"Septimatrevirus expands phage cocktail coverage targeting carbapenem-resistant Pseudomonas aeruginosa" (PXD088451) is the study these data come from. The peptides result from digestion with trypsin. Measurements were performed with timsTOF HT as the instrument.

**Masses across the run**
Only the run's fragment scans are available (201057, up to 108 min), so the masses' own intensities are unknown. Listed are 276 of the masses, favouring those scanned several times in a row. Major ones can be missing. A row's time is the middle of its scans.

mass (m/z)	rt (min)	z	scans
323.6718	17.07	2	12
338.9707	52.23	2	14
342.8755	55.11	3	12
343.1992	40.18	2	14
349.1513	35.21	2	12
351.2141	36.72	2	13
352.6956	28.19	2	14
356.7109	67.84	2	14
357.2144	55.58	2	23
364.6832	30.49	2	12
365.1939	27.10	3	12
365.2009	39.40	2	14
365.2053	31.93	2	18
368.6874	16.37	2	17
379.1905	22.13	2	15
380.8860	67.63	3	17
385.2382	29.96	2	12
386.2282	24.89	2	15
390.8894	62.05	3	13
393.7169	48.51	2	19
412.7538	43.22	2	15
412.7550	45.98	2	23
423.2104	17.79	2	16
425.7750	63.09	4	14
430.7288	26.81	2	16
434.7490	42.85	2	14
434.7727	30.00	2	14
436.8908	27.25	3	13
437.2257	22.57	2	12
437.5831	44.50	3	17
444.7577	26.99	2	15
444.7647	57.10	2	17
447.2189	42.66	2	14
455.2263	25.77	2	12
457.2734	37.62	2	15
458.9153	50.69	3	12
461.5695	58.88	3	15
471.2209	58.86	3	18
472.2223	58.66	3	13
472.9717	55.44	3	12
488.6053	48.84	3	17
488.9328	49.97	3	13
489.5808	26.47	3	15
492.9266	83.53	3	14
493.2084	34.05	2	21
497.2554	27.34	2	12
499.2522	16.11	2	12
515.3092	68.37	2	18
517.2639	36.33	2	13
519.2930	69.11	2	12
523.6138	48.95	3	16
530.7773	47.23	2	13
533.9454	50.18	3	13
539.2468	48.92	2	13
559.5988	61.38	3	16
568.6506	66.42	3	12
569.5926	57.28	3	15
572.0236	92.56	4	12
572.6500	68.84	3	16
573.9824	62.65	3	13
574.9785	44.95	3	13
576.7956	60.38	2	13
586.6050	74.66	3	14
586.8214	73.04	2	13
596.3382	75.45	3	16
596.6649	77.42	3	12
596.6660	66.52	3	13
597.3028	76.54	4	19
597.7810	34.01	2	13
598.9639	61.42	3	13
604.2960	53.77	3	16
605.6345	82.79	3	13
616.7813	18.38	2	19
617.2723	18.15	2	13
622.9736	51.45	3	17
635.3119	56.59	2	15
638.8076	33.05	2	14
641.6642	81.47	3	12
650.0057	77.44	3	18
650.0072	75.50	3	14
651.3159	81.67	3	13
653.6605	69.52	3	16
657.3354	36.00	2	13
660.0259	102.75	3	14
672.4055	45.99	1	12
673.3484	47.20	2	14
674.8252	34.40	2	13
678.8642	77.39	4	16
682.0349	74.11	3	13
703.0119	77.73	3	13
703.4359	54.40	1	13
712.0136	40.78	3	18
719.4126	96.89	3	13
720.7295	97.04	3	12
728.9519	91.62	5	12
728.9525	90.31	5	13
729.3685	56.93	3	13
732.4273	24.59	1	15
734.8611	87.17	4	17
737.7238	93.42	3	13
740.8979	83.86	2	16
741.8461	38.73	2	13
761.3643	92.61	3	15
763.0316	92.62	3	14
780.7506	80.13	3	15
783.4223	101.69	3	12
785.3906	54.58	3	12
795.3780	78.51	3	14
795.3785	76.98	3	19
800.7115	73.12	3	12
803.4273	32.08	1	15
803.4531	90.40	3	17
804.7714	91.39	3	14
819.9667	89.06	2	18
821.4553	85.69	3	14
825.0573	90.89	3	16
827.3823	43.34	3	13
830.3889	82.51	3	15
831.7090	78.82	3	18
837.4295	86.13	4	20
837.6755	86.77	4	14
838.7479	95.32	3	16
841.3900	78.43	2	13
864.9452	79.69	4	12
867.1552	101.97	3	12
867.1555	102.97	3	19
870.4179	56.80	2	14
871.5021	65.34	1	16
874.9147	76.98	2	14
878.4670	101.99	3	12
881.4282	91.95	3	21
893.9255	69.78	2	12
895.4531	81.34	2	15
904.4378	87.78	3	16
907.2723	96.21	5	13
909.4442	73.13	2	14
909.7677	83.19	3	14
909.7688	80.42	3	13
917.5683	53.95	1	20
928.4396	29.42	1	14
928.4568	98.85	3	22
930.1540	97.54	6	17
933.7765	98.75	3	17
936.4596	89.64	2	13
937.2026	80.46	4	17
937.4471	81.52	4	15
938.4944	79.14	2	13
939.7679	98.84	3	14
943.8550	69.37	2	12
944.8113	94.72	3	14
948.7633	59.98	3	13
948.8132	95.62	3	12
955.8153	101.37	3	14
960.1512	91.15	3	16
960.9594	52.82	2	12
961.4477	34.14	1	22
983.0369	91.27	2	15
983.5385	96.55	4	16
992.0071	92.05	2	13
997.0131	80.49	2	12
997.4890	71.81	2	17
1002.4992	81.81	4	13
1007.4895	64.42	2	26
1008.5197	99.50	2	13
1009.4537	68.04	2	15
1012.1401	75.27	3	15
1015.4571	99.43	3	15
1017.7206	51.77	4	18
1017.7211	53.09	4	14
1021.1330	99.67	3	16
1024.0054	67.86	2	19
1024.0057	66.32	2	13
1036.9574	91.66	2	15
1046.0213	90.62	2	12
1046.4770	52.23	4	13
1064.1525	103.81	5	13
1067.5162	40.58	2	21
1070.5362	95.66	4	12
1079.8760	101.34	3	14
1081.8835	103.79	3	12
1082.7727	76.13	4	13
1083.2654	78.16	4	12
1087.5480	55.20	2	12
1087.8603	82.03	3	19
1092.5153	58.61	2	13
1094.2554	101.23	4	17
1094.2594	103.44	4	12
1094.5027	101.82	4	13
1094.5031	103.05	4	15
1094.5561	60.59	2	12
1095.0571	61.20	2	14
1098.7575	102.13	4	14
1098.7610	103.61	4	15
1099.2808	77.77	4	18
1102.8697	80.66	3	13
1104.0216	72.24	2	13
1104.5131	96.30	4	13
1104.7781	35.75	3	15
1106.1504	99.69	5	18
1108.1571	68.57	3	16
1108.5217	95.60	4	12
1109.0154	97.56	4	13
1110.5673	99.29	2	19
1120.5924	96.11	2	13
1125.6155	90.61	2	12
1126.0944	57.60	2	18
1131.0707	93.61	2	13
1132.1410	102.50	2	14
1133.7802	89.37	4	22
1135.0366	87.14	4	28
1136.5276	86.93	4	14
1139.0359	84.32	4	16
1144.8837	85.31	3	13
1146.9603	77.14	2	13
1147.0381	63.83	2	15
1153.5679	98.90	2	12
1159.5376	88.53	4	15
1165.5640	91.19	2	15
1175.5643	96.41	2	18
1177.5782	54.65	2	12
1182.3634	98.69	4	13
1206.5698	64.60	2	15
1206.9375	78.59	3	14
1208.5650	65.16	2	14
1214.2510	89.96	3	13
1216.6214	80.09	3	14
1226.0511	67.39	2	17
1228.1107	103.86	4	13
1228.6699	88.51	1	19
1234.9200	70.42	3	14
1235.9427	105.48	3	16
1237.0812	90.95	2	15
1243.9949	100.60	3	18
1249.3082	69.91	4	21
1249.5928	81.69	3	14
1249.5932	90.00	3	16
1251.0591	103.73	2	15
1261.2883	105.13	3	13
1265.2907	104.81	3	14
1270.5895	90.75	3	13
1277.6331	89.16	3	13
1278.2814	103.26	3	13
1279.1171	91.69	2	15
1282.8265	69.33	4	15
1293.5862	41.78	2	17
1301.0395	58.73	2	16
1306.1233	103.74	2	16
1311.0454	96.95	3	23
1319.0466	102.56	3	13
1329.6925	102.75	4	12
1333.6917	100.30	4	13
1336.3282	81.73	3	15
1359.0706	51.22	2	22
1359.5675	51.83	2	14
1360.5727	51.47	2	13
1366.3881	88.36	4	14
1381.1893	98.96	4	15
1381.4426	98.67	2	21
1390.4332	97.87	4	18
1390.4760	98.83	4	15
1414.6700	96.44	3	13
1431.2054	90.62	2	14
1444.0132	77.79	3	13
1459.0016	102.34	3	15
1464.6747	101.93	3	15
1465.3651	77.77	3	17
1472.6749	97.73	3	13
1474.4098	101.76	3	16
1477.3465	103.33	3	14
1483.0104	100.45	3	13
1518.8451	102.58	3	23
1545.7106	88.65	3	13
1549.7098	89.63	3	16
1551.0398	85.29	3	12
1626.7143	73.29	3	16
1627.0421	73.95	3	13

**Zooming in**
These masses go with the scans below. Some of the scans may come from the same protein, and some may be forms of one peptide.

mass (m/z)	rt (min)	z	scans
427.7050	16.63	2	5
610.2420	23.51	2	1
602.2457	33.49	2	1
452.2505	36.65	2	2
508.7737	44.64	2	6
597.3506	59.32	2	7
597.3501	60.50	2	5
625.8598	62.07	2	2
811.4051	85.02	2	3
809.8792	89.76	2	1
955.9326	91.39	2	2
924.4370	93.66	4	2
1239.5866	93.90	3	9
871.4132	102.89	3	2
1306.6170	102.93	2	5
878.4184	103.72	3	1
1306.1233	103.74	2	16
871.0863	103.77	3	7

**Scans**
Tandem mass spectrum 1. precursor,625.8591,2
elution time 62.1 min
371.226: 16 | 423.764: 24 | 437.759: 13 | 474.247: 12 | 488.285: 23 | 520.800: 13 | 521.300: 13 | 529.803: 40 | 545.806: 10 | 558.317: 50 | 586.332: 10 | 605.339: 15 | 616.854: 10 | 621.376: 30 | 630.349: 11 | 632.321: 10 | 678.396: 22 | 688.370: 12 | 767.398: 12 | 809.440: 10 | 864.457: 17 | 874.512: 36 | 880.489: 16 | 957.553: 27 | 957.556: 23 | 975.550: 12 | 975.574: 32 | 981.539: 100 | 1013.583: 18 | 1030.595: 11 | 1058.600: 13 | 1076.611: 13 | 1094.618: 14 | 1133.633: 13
Call: [Carbamidomethyl]-VITIHGPVTTGV
Estimated confidence: 75%
Peak labels: 371.226 (b3), 437.759 (b8++), 488.285 (b9++), 529.803 (b10-H2O++), 558.317 (b11-H2O++), 616.854 (p-H2O++), 621.376 (b5), 630.349 (y7), 678.396 (b6), 767.398 (y8), 874.512 (b8), 880.489 (y9), 957.553 (b9-H2O), 975.574 (b9), 981.539 (y10), 1058.600 (b10-H2O), 1076.611 (b10), 1094.618 (y11), 1133.633 (b11)

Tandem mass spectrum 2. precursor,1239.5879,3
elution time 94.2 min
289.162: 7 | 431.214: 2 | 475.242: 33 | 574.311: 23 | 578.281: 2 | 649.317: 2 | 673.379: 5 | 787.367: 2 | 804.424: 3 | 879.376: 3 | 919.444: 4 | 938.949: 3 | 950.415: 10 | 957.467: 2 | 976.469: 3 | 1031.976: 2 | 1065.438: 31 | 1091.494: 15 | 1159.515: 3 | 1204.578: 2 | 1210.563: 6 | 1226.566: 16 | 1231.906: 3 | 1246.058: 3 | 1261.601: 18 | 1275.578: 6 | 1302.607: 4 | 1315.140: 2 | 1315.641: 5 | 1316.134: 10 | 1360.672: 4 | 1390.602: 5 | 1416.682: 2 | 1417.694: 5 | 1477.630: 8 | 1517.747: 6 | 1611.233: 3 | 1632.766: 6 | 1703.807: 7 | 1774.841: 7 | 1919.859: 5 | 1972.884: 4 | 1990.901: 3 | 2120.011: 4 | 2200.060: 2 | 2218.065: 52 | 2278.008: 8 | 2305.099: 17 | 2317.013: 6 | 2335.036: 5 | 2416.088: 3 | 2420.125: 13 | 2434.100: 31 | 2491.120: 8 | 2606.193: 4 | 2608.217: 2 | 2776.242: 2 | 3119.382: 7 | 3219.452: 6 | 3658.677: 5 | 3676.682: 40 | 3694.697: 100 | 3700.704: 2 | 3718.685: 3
Call: MAGIAIREASSGGGGSSSNFH[Oxidation]INVEESVDGQVVSSHK
Estimated confidence: 15%
Could also be: MAGIAIREASSGGGGSSSNFHINVEESVDGQVVSSH[Oxidation]K 10%; M[Oxidation]AGIAIREASSGGGGSSSNFHINVEESVDGQVVSSHK 5%
Peak labels for the leading candidate: 649.317 (b15-H2O++), 919.444 (b20++), 1315.641 (b15), 1972.884 (b21-H2O), 1990.901 (b21), 2200.060 (b23-H2O), 2218.065 (b23)

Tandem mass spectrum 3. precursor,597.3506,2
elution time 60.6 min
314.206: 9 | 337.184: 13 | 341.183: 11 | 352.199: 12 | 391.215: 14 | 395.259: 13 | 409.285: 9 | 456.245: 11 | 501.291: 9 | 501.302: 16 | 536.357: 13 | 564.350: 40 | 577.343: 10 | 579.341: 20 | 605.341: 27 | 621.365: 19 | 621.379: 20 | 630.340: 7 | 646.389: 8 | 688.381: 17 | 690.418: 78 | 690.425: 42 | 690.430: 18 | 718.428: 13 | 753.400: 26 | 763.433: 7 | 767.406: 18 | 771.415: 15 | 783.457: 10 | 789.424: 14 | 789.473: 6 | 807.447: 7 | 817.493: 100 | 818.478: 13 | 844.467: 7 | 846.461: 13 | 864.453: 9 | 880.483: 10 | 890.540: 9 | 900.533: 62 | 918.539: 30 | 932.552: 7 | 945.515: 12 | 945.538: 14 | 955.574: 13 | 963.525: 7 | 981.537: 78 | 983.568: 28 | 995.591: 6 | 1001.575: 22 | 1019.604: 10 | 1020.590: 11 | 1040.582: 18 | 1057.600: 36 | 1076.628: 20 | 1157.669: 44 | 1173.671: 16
Call: VITIHGPVTTGV
Estimated confidence: 99%
Peak labels: 314.206 (b3), 352.199 (TIH internal), 409.285 (b4-H2O), 456.245 (PVTTG internal), 501.291 (b10-H2O++), 536.357 (a5), 564.350 (b5), 621.365 (b6), 630.340 (y7), 690.430 (a7), 718.428 (b7), 767.406 (y8), 817.493 (b8), 880.483 (y9), 890.540 (a9), 900.533 (b9-H2O), 918.539 (b9), 963.525 (y10-H2O), 981.537 (y10), 1001.575 (b10-H2O), 1019.604 (b10), 1076.628 (b11)

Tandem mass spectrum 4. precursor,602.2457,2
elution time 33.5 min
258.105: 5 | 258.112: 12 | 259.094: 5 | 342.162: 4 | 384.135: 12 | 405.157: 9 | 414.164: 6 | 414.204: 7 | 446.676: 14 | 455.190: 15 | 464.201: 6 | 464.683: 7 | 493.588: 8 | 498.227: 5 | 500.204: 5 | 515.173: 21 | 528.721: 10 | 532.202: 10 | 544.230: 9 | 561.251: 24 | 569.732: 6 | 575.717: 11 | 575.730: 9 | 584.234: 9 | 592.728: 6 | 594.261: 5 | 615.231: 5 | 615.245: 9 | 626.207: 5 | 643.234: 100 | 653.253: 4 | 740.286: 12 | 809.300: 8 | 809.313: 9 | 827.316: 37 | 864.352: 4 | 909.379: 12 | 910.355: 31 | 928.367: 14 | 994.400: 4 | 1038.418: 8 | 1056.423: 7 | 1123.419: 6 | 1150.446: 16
Call: DMHMQPSTQE
Estimated confidence: 99%
Peak labels: 258.112 (y2-H2O), 259.094 (y2-NH3), 384.135 (b3), 405.157 (b7-H2O++), 414.164 (b7++), 464.201 (y4), 464.683 (b8++), 515.173 (b4), 528.721 (b9++), 544.230 (y5-NH3), 561.251 (y5), 626.207 (b5-NH3), 643.234 (b5), 740.286 (b6), 809.313 (b7-H2O), 827.316 (b7), 910.355 (b8-H2O), 928.367 (b8), 1038.418 (b9-H2O), 1056.423 (b9)

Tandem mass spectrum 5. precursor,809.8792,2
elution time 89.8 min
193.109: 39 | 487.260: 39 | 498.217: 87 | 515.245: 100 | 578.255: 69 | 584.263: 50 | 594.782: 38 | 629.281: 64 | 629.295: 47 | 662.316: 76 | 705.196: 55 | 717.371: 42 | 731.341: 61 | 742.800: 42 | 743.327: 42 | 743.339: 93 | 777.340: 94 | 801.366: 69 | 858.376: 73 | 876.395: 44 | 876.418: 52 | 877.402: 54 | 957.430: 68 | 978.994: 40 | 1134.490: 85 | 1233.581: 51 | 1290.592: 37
Call: TGENIFDVNSGVGYF
Estimated confidence: 99%
Peak labels: 498.217 (b5-NH3), 515.245 (b5), 629.295 (y6), 662.316 (b6), 743.339 (y7), 777.340 (b7), 801.366 (p-NH3++), 876.418 (b8), 957.430 (y9), 1134.490 (b11), 1233.581 (b12), 1290.592 (b13)

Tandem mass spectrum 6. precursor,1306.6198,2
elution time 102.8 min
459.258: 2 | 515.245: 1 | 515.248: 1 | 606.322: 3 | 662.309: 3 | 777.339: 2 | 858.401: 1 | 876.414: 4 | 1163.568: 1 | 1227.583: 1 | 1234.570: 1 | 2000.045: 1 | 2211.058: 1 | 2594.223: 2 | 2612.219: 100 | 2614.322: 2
Against scan 5, this peptide measures about 993.48 Da heavier. Recurring here: that scan's b5, b6, b7 and b8.
Call: TGENIFDVN[Deamidated]SGVGYFEYIFSPQK
Estimated confidence: 80%
Peak labels: 459.258 (y4), 515.245 (b5), 606.322 (y5), 662.309 (b6), 777.339 (b7), 858.401 (b8-H2O), 876.414 (b8), 1227.583 (y21++), 1234.570 (b12), 2211.058 (y19), 2612.219 (p)

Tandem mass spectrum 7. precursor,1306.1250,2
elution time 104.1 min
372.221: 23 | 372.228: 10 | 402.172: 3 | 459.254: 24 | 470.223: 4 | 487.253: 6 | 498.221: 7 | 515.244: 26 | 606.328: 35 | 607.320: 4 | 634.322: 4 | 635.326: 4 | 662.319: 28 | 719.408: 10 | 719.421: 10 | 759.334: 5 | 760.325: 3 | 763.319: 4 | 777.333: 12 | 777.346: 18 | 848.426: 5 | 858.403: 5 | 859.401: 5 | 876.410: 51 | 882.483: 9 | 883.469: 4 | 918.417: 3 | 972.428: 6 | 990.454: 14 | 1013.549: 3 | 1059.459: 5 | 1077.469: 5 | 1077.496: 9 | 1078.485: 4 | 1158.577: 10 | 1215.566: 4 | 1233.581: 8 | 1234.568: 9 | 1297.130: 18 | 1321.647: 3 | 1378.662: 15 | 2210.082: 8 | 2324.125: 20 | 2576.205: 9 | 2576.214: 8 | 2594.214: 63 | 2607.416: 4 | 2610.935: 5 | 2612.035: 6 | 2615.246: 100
Relative to scan 5, the neutral mass is about 992.49 Da heavier. Shared peaks include that scan's b5, b6, b7, b8 and b12.
Call: TGENIFDVNSGVGYFEYIFSPQK
Estimated confidence: 99%
Peak labels: 372.221 (y3), 459.254 (y4), 487.253 (a5), 498.221 (b5-NH3), 515.244 (b5), 606.328 (y5), 634.322 (a6), 662.319 (b6), 719.408 (y6), 759.334 (b7-H2O), 760.325 (b7-NH3), 777.346 (b7), 858.403 (b8-H2O), 859.401 (y15-H2O++), 876.410 (b8), 882.483 (y7), 972.428 (b9-H2O), 990.454 (b9), 1059.459 (b10-H2O), 1077.496 (b10), 1158.577 (y9), 1215.566 (b12-H2O), 1233.581 (b12), 1297.130 (p-H2O++), 1321.647 (y10), 1378.662 (y11), 2210.082 (y19), 2324.125 (y20)

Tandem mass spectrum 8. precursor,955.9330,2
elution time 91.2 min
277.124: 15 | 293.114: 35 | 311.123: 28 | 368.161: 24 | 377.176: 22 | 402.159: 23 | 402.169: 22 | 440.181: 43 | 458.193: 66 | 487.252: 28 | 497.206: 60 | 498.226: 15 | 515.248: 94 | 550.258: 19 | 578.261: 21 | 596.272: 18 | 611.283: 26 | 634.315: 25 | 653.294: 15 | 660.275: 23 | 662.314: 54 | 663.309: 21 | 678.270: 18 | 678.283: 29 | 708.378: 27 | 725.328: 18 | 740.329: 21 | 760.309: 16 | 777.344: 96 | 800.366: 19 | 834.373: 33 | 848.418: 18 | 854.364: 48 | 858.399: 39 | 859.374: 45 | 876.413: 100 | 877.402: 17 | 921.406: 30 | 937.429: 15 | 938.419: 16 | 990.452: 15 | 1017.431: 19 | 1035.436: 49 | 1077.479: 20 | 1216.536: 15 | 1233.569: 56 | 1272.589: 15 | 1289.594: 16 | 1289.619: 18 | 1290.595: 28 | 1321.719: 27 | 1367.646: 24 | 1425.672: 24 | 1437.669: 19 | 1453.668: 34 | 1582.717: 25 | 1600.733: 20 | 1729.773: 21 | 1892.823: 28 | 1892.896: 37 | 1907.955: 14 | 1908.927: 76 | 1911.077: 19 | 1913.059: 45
Against scan 5, this peptide measures about 292.11 Da heavier. Recurring here: that scan's b5, b6, b7, b8, b12 and b13. Moved by the same mass: scan 5's y6 to 921.406 (y8 here), y7 to 1035.436 (y9 here).
Call: TGENIFDVNSGVGYFEY
Estimated confidence: 99%
Peak labels: 293.114 (y2-H2O), 311.123 (y2), 368.161 (GYF internal), 402.159 (b4), 440.181 (y3-H2O), 458.193 (y3), 487.252 (a5), 497.206 (GYFE internal), 498.226 (b5-NH3), 515.248 (b5), 660.275 (y5-H2O), 662.314 (b6), 678.283 (y5), 760.309 (b7-NH3), 777.344 (b7), 834.373 (y7), 848.418 (a8), 858.399 (b8-H2O), 859.374 (b8-NH3), 876.413 (b8), 921.406 (y8), 990.452 (b9), 1017.431 (y9-H2O), 1035.436 (y9), 1077.479 (b10), 1216.536 (b12-NH3), 1233.569 (b12), 1272.589 (b13-H2O), 1290.595 (b13), 1425.672 (a14), 1453.668 (b14), 1582.717 (b15-H2O), 1600.733 (b15), 1729.773 (b16)

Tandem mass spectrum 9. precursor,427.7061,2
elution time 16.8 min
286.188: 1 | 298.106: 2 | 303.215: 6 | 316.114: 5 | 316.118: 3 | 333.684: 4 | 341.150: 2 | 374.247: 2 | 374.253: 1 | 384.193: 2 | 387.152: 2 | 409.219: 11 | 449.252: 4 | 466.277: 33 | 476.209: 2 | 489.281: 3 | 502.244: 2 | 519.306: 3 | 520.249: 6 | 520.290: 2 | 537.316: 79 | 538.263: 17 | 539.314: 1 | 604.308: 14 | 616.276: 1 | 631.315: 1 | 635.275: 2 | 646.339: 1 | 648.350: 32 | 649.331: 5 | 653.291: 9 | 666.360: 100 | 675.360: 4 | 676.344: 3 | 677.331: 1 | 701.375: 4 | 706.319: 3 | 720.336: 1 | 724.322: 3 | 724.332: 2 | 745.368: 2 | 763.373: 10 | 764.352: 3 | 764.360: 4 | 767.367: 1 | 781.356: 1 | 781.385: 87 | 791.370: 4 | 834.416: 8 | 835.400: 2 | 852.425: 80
Call: SYDDARK
Estimated confidence: 90%
Peak labels: 286.188 (y2-NH3), 303.215 (y2), 374.253 (y3), 384.193 (y6++), 489.281 (y4), 604.308 (y5), 767.367 (y6)
Likely co-fragmented peptide: ADEAYRK (2+), giving 316.114 (b3), 387.152 (b4), 466.277 (y3), 537.316 (y4), 666.360 (y5), 706.319 (b6), 781.385 (y6)

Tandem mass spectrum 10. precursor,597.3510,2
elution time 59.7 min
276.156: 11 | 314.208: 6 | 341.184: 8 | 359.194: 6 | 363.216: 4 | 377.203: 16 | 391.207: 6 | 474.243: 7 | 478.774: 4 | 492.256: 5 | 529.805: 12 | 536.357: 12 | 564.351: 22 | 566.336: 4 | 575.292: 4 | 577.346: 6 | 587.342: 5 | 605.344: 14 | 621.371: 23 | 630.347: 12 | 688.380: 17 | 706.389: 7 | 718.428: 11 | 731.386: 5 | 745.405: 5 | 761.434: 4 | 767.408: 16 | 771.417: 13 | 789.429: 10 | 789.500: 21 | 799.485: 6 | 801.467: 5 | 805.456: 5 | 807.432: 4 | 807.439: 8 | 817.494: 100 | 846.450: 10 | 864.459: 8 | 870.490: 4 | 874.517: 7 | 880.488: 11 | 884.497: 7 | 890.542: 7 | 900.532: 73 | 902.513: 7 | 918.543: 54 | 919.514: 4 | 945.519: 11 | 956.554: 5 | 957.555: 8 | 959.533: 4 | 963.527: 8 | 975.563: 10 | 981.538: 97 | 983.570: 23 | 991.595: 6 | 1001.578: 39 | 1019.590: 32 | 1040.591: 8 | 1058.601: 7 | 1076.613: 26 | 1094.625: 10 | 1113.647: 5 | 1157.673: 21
Same precursor as scan 3. Recurring here: scan 3's b8, b9, b10, b11, y7, y8, y9 and y10.
Call: VITIHGPVTTGV
Estimated confidence: 99%
Peak labels: 276.156 (y3), 314.208 (b3), 359.194 (y4-H2O), 377.203 (y4), 391.207 (HGPV internal), 529.805 (b11-H2O++), 536.357 (a5), 564.351 (b5), 621.371 (b6), 630.347 (y7), 718.428 (b7), 767.408 (y8), 789.500 (a8), 799.485 (b8-H2O), 817.494 (b8), 880.488 (y9), 890.542 (a9), 900.532 (b9-H2O), 918.543 (b9), 963.527 (y10-H2O), 981.538 (y10), 991.595 (a10), 1001.578 (b10-H2O), 1019.590 (b10), 1058.601 (b11-H2O), 1076.613 (b11), 1094.625 (y11)

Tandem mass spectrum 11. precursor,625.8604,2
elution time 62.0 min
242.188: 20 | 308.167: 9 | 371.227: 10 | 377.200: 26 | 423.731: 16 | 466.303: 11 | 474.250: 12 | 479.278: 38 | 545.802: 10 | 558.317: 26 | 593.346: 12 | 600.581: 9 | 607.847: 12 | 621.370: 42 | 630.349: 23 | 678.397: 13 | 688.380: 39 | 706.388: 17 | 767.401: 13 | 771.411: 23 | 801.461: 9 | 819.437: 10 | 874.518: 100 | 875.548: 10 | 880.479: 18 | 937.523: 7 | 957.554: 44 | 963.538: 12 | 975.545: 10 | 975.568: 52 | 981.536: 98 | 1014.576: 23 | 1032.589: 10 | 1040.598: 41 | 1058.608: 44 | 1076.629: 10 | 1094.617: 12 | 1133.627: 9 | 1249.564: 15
Against scan 10, the neutral mass is about 57.02 Da heavier. Recurring here: that scan's y4, y7, y8, y9, y10 and y11. Shifted by that mass: scan 10's b3 to 371.227, b5 to 621.370, b6 to 678.397, b8 to 874.518, b9 to 975.568.
Call: [Carbamidomethyl]-VITIHGPVTTGV
Estimated confidence: 85%
Peak labels: 242.188 (a2), 371.227 (b3), 377.200 (y4), 466.303 (b4-H2O), 479.278 (b9-H2O++), 558.317 (b11-H2O++), 621.370 (b5), 630.349 (y7), 678.397 (b6), 767.401 (y8), 874.518 (b8), 880.479 (y9), 957.554 (b9-H2O), 963.538 (y10-H2O), 975.568 (b9), 981.536 (y10), 1058.608 (b10-H2O), 1076.629 (b10), 1094.617 (y11), 1133.627 (b11)

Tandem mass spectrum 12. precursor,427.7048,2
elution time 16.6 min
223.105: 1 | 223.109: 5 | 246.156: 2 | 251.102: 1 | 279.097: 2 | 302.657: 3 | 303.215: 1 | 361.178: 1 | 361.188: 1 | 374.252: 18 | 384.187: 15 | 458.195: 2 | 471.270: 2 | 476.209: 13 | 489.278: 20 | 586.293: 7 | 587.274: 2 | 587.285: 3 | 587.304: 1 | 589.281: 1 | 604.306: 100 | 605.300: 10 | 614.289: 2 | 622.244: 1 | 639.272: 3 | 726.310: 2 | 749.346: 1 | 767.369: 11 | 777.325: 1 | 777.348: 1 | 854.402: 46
Same precursor as scan 9 and at about the same time. The peaks in common include scan 9's y2, y3, y4, y5, y6 and y6++.
Call: SYDDARK
Estimated confidence: 99%
Peak labels: 223.109 (a2), 251.102 (b2), 279.097 (YD internal), 302.657 (y5++), 303.215 (y2), 374.252 (y3), 384.187 (y6++), 471.270 (y4-H2O), 489.278 (y4), 586.293 (y5-H2O), 587.274 (y5-NH3), 604.306 (y5), 767.369 (y6), 854.402 (p)

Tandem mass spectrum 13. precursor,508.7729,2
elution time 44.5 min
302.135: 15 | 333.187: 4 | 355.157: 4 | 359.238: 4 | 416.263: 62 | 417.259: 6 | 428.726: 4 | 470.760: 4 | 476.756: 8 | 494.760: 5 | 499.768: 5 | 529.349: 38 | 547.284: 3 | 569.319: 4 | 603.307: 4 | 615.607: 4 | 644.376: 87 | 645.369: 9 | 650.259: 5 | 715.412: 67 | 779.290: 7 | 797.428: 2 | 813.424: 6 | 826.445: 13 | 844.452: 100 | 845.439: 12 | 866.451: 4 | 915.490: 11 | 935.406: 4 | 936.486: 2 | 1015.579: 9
Call: TAEADLGLAR
Estimated confidence: 99%
Peak labels: 302.135 (b3), 355.157 (b4-H2O), 359.238 (y3), 416.263 (y4), 499.768 (p-H2O++), 529.349 (y5), 644.376 (y6), 715.412 (y7), 826.445 (y8-H2O), 844.452 (y8), 915.490 (y9)

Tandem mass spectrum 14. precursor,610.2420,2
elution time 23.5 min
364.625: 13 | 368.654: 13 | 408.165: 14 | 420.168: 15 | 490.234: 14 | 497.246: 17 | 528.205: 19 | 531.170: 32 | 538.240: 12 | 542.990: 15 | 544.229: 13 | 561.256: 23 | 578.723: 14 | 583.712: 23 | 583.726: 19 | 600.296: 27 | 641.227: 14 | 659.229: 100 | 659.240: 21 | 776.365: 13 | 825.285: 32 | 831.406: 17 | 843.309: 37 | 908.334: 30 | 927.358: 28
Relative to scan 4, the neutral mass is about 15.99 Da heavier. The peaks in common include that scan's y5. Shifted by that mass: scan 4's b4 to 531.170, b5 to 659.229, b7 to 843.309.
Call: DM[Oxidation]HMQPSTQE
Estimated confidence: 50%
Could also be: DMHM[Oxidation]QPSTQE 40%
Peak labels for the leading candidate: 528.205 (b9-NH3++), 531.170 (b4), 544.229 (y5-NH3), 561.256 (y5), 641.227 (b5-H2O), 659.229 (b5), 843.309 (b7)

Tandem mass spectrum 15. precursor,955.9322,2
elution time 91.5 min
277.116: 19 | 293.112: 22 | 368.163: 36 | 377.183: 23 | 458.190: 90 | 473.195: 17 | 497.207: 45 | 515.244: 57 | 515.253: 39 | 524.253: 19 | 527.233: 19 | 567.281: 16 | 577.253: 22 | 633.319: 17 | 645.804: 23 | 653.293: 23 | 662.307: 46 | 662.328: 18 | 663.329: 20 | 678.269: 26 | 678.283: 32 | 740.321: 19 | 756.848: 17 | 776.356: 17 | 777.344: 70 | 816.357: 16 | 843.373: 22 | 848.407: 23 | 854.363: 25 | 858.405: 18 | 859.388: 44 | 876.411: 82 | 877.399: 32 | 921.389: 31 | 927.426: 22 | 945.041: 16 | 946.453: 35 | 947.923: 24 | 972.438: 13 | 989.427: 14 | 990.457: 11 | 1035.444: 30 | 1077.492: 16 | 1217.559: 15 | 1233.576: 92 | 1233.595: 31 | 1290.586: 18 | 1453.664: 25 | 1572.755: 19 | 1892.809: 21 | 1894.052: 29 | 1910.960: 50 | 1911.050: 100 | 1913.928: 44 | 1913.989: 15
The same precursor as scan 8 and at about the same time. The peaks in common include scan 8's b10, b12, b13, b14, y3, y5, y8 and y9.
Call: TGENIFDVNSGVGYFEY
Estimated confidence: 99%
Peak labels: 293.112 (y2-H2O), 368.163 (GYF internal), 377.183 (GVGY internal), 458.190 (y3), 497.207 (GYFE internal), 515.244 (b5), 662.307 (b6), 678.283 (y5), 777.344 (b7), 816.357 (y7-H2O), 858.405 (b8-H2O), 859.388 (b8-NH3), 876.411 (b8), 921.389 (y8), 972.438 (b9-H2O), 990.457 (b9), 1035.444 (y9), 1077.492 (b10), 1233.576 (b12), 1290.586 (b13), 1453.664 (b14)

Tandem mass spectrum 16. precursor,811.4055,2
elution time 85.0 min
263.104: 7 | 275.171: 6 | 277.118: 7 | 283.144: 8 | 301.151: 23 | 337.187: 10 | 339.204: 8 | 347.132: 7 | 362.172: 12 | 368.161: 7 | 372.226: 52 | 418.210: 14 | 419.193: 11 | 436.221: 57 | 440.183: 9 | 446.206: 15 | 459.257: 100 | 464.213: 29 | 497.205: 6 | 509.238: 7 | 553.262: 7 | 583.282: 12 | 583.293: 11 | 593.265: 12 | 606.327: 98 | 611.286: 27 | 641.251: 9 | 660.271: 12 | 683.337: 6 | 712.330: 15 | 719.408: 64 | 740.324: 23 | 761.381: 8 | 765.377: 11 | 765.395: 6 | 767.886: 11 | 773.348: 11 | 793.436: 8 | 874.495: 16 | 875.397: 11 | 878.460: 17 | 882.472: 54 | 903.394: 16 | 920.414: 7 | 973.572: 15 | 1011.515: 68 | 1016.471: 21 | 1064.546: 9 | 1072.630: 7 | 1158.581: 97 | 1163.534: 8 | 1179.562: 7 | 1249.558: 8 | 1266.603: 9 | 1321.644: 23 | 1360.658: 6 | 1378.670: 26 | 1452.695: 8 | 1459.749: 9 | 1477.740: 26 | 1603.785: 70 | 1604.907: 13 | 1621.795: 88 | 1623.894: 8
Against scan 7, the neutral mass is about 989.44 Da lighter. Recurring here: scan 7's y3, y4, y5, y6, y7, y9, y10 and y11.
Call: SGVGYFEYIFSPQK
Estimated confidence: 99%
Peak labels: 275.171 (y2), 277.118 (FE internal), 283.144 (b4-H2O), 301.151 (b4), 368.161 (GYF internal), 372.226 (y3), 436.221 (a5), 440.183 (YFE internal), 446.206 (b5-H2O), 459.257 (y4), 464.213 (b5), 497.205 (GYFE internal), 553.262 (FEYI internal), 593.265 (b6-H2O), 606.327 (y5), 611.286 (b6), 712.330 (a7), 719.408 (y6), 740.324 (b7), 767.886 (y13++), 875.397 (a8), 882.472 (y7), 903.394 (b8), 1011.515 (y8), 1016.471 (b9), 1158.581 (y9), 1163.534 (b10), 1321.644 (y10), 1360.658 (y11-H2O), 1378.670 (y11), 1477.740 (y12), 1621.795 (p)

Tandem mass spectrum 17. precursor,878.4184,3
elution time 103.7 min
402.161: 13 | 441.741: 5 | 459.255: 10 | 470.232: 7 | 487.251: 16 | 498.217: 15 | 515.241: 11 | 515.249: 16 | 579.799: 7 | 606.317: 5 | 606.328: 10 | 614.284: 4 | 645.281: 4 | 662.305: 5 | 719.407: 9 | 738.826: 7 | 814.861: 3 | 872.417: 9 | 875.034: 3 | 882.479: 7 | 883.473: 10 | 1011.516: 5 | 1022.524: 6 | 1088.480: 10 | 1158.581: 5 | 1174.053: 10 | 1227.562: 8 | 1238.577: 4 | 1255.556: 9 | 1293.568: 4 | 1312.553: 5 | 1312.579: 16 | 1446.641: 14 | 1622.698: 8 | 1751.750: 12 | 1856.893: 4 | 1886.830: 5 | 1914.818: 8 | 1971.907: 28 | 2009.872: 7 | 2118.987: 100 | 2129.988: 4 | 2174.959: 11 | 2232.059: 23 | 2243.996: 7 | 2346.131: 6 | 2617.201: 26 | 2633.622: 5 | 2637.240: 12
Compared with scan 7, this peptide measures about 22.00 Da heavier. Recurring here: that scan's b5, b6, y4, y5, y6, y7 and y9. Moved by the same mass: scan 7's b12 to 1255.556, y19 to 2232.059, y20 to 2346.131.
Call: TGENIFDVNSGVGYFEYIFSPQK and a sodium ion in place of a proton (+21.982 Da), position not fixed by the fragments
Estimated confidence: 90%
Peak labels: 402.161 (b4), 441.741 (y7++), 459.255 (y4), 487.251 (a5), 498.217 (b5-NH3), 515.249 (b5), 579.799 (y9++), 606.328 (y5), 645.281 (b6-NH3), 662.305 (b6), 719.407 (y6), 872.417 (p-H2O+++), 882.479 (y7), 1011.516 (y8), 1158.581 (y9), 1227.562 (a12), 1255.556 (b12), 1312.579 (b13), 1622.698 (b15), 1751.750 (b16), 1886.830 (a17), 1914.818 (b17), 1971.907 (y17), 2009.872 (b18-H2O), 2118.987 (y18), 2174.959 (b19), 2232.059 (y19), 2243.996 (b20-H2O), 2346.131 (y20)

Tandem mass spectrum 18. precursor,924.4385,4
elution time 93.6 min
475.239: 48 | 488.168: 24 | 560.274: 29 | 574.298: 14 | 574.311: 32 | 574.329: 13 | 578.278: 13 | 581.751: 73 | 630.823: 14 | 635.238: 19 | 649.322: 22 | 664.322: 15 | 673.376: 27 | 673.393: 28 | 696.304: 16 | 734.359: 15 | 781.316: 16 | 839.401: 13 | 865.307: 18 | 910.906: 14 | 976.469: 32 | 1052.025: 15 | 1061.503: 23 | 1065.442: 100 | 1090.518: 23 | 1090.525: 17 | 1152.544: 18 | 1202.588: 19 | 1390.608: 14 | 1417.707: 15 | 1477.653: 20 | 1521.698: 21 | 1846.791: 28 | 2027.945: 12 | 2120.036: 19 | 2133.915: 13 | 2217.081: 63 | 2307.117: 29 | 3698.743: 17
Call: none found

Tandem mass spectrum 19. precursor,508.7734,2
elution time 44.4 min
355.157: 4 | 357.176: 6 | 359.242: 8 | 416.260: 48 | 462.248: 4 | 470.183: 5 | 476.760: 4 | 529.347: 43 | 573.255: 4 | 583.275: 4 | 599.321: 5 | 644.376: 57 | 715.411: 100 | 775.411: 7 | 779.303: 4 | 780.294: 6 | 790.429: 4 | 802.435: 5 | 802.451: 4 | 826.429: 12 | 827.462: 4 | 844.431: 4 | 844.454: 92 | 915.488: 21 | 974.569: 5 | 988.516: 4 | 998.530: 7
Same precursor as scan 13 and at about the same time. Shared peaks include that scan's y3, y4, y5, y6, y7, y8 and y9.
Call: TAEADLGLAR
Estimated confidence: 99%
Peak labels: 355.157 (b4-H2O), 357.176 (ADLG internal), 359.242 (y3), 416.260 (y4), 470.183 (b5-H2O), 529.347 (y5), 583.275 (b6-H2O), 644.376 (y6), 715.411 (y7), 844.454 (y8), 915.488 (y9)

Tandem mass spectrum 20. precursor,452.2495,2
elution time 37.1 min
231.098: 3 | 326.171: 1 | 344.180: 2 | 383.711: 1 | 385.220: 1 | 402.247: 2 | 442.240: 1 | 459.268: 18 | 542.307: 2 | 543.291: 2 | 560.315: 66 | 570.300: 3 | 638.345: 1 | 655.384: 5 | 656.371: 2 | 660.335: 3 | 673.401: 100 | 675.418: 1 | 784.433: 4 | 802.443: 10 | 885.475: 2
Call: TELTGNLR
Estimated confidence: 99%
Peak labels: 231.098 (b2), 326.171 (b3-H2O), 344.180 (b3), 385.220 (y3-NH3), 402.247 (y3), 442.240 (y4-NH3), 459.268 (y4), 542.307 (y5-H2O), 543.291 (y5-NH3), 560.315 (y5), 655.384 (y6-H2O), 656.371 (y6-NH3), 673.401 (y6), 784.433 (y7-H2O), 802.443 (y7)

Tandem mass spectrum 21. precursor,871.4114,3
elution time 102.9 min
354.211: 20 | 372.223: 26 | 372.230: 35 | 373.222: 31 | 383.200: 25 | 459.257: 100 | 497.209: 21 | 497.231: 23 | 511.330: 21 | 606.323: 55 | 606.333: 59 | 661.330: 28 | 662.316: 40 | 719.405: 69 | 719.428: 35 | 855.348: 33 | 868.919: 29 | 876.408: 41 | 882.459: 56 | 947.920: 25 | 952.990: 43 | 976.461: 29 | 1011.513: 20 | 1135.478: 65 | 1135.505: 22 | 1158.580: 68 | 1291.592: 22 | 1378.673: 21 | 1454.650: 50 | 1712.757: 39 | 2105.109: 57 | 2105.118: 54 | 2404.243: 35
Relative to scan 7, the neutral mass is about 0.98 Da heavier. The peaks in common include that scan's b6, b8, y3, y4, y5, y6, y9 and y11.
Call: TGENIFDVN[Deamidated]SGVGYFEYIFSPQK
Estimated confidence: 90%
Peak labels: 354.211 (y3-H2O), 372.223 (y3), 459.257 (y4), 497.231 (b5-H2O), 606.323 (y5), 661.330 (y10++), 662.316 (b6), 719.405 (y6), 868.919 (y15++), 876.408 (b8), 882.459 (y7), 1011.513 (y8), 1135.478 (b11), 1158.580 (y9), 1291.592 (b13), 1378.673 (y11), 1454.650 (b14), 1712.757 (b16-H2O)

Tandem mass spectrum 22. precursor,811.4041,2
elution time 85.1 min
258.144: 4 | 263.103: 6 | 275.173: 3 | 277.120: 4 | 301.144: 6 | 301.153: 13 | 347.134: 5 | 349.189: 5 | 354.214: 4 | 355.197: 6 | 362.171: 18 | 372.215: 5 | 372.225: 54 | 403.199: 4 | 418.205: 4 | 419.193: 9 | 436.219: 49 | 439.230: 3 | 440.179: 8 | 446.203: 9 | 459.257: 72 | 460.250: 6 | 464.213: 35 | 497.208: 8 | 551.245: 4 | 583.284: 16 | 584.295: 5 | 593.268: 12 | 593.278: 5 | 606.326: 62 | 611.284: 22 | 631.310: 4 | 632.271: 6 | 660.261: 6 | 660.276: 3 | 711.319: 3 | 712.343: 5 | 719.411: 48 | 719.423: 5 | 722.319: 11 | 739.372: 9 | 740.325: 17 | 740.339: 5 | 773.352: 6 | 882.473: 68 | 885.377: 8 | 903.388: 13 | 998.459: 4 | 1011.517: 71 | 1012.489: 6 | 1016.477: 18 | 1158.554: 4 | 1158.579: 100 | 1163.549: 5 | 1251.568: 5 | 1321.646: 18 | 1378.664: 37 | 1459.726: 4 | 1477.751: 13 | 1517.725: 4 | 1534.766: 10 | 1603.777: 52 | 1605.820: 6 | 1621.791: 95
The same precursor as scan 16 and at about the same time. Shared peaks include scan 16's y5, y6, y7, y8, y9, y10, y11 and y12.
Call: SGVGYFEYIFSPQK
Estimated confidence: 99%
Peak labels: 258.144 (y2-NH3), 275.173 (y2), 277.120 (FE internal), 301.153 (b4), 354.214 (y3-H2O), 355.197 (y3-NH3), 372.225 (y3), 436.219 (a5), 446.203 (b5-H2O), 459.257 (y4), 464.213 (b5), 497.208 (GYFE internal), 593.268 (b6-H2O), 606.326 (y5), 611.284 (b6), 719.411 (y6), 722.319 (b7-H2O), 739.372 (y12++), 740.325 (b7), 882.473 (y7), 885.377 (b8-H2O), 903.388 (b8), 998.459 (b9-H2O), 1011.517 (y8), 1016.477 (b9), 1158.579 (y9), 1163.549 (b10), 1321.646 (y10), 1378.664 (y11), 1459.726 (y12-H2O), 1477.751 (y12), 1517.725 (y13-NH3), 1534.766 (y13), 1621.791 (p)

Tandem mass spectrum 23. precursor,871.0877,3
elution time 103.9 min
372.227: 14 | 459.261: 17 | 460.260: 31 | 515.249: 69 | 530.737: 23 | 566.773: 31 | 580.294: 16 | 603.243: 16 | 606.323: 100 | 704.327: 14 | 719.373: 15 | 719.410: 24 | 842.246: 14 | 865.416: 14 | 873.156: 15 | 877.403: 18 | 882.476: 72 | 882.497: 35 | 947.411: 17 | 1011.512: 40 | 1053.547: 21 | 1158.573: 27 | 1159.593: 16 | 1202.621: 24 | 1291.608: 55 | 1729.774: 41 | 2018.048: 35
The same neutral mass as scan 7, at another charge and at about the same time. Shared peaks include scan 7's b5, y3, y4, y5, y6, y7 and y9.
Call: TGENIFDVNSGVGYFEYIFSPQK
Estimated confidence: 90%
Peak labels: 372.227 (y3), 459.261 (y4), 515.249 (b5), 603.243 (YFEY internal), 606.323 (y5), 719.410 (y6), 865.416 (p-NH3+++), 882.476 (y7), 1011.512 (y8), 1158.573 (y9), 1729.774 (b16)

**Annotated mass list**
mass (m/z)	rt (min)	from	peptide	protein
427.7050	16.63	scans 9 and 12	SYDDARK	Phage protein (A0A6M4B7L0)
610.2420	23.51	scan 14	DM[Oxidation]HMQPSTQE (site uncertain)	-
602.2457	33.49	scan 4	DMHMQPSTQE	-
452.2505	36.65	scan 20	TELTGNLR	-
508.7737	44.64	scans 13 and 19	TAEADLGLAR	-
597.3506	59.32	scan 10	VITIHGPVTTGV	Phage protein (A0A6M4B7L0)
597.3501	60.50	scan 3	VITIHGPVTTGV	Phage protein (A0A6M4B7L0)
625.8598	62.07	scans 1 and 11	[Carbamidomethyl]-VITIHGPVTTGV	Phage protein (A0A6M4B7L0)
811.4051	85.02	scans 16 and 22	SGVGYFEYIFSPQK	Phage protein (A0A6M4B7L0)
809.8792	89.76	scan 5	TGENIFDVNSGVGYF	Phage protein (A0A6M4B7L0)
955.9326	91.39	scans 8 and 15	TGENIFDVNSGVGYFEY	Phage protein (A0A6M4B7L0)
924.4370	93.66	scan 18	unassigned	-
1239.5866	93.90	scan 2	MAGIAIREASSGGGGSSSNFH[Oxidation]INVEESVDGQVVSSHK (only a guess)	-
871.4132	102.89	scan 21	TGENIFDVN[Deamidated]SGVGYFEYIFSPQK	Phage protein (A0A6M4B7L0)
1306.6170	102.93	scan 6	TGENIFDVN[Deamidated]SGVGYFEYIFSPQK (uncertain)	Phage protein (A0A6M4B7L0), if the peptide is right
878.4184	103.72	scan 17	TGENIFDVNSGVGYFEYIFSPQK and a sodium ion in place of a proton (+21.982 Da), position not fixed by the fragments	Phage protein (A0A6M4B7L0)
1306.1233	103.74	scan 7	TGENIFDVNSGVGYFEYIFSPQK	Phage protein (A0A6M4B7L0)
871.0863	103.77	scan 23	TGENIFDVNSGVGYFEYIFSPQK	Phage protein (A0A6M4B7L0)

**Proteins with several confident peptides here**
- Scans 3, 5, 7, 8, 9, 10, 11, 12, 15, 16, 17, 21, 22 and 23: 6 peptides of Phage protein (A0A6M4B7L0, Pseudomonas phage Epa15). These scans cover residues 43-72 and 105-116 of its 116 residues. Scans 1 and 6 may belong here too.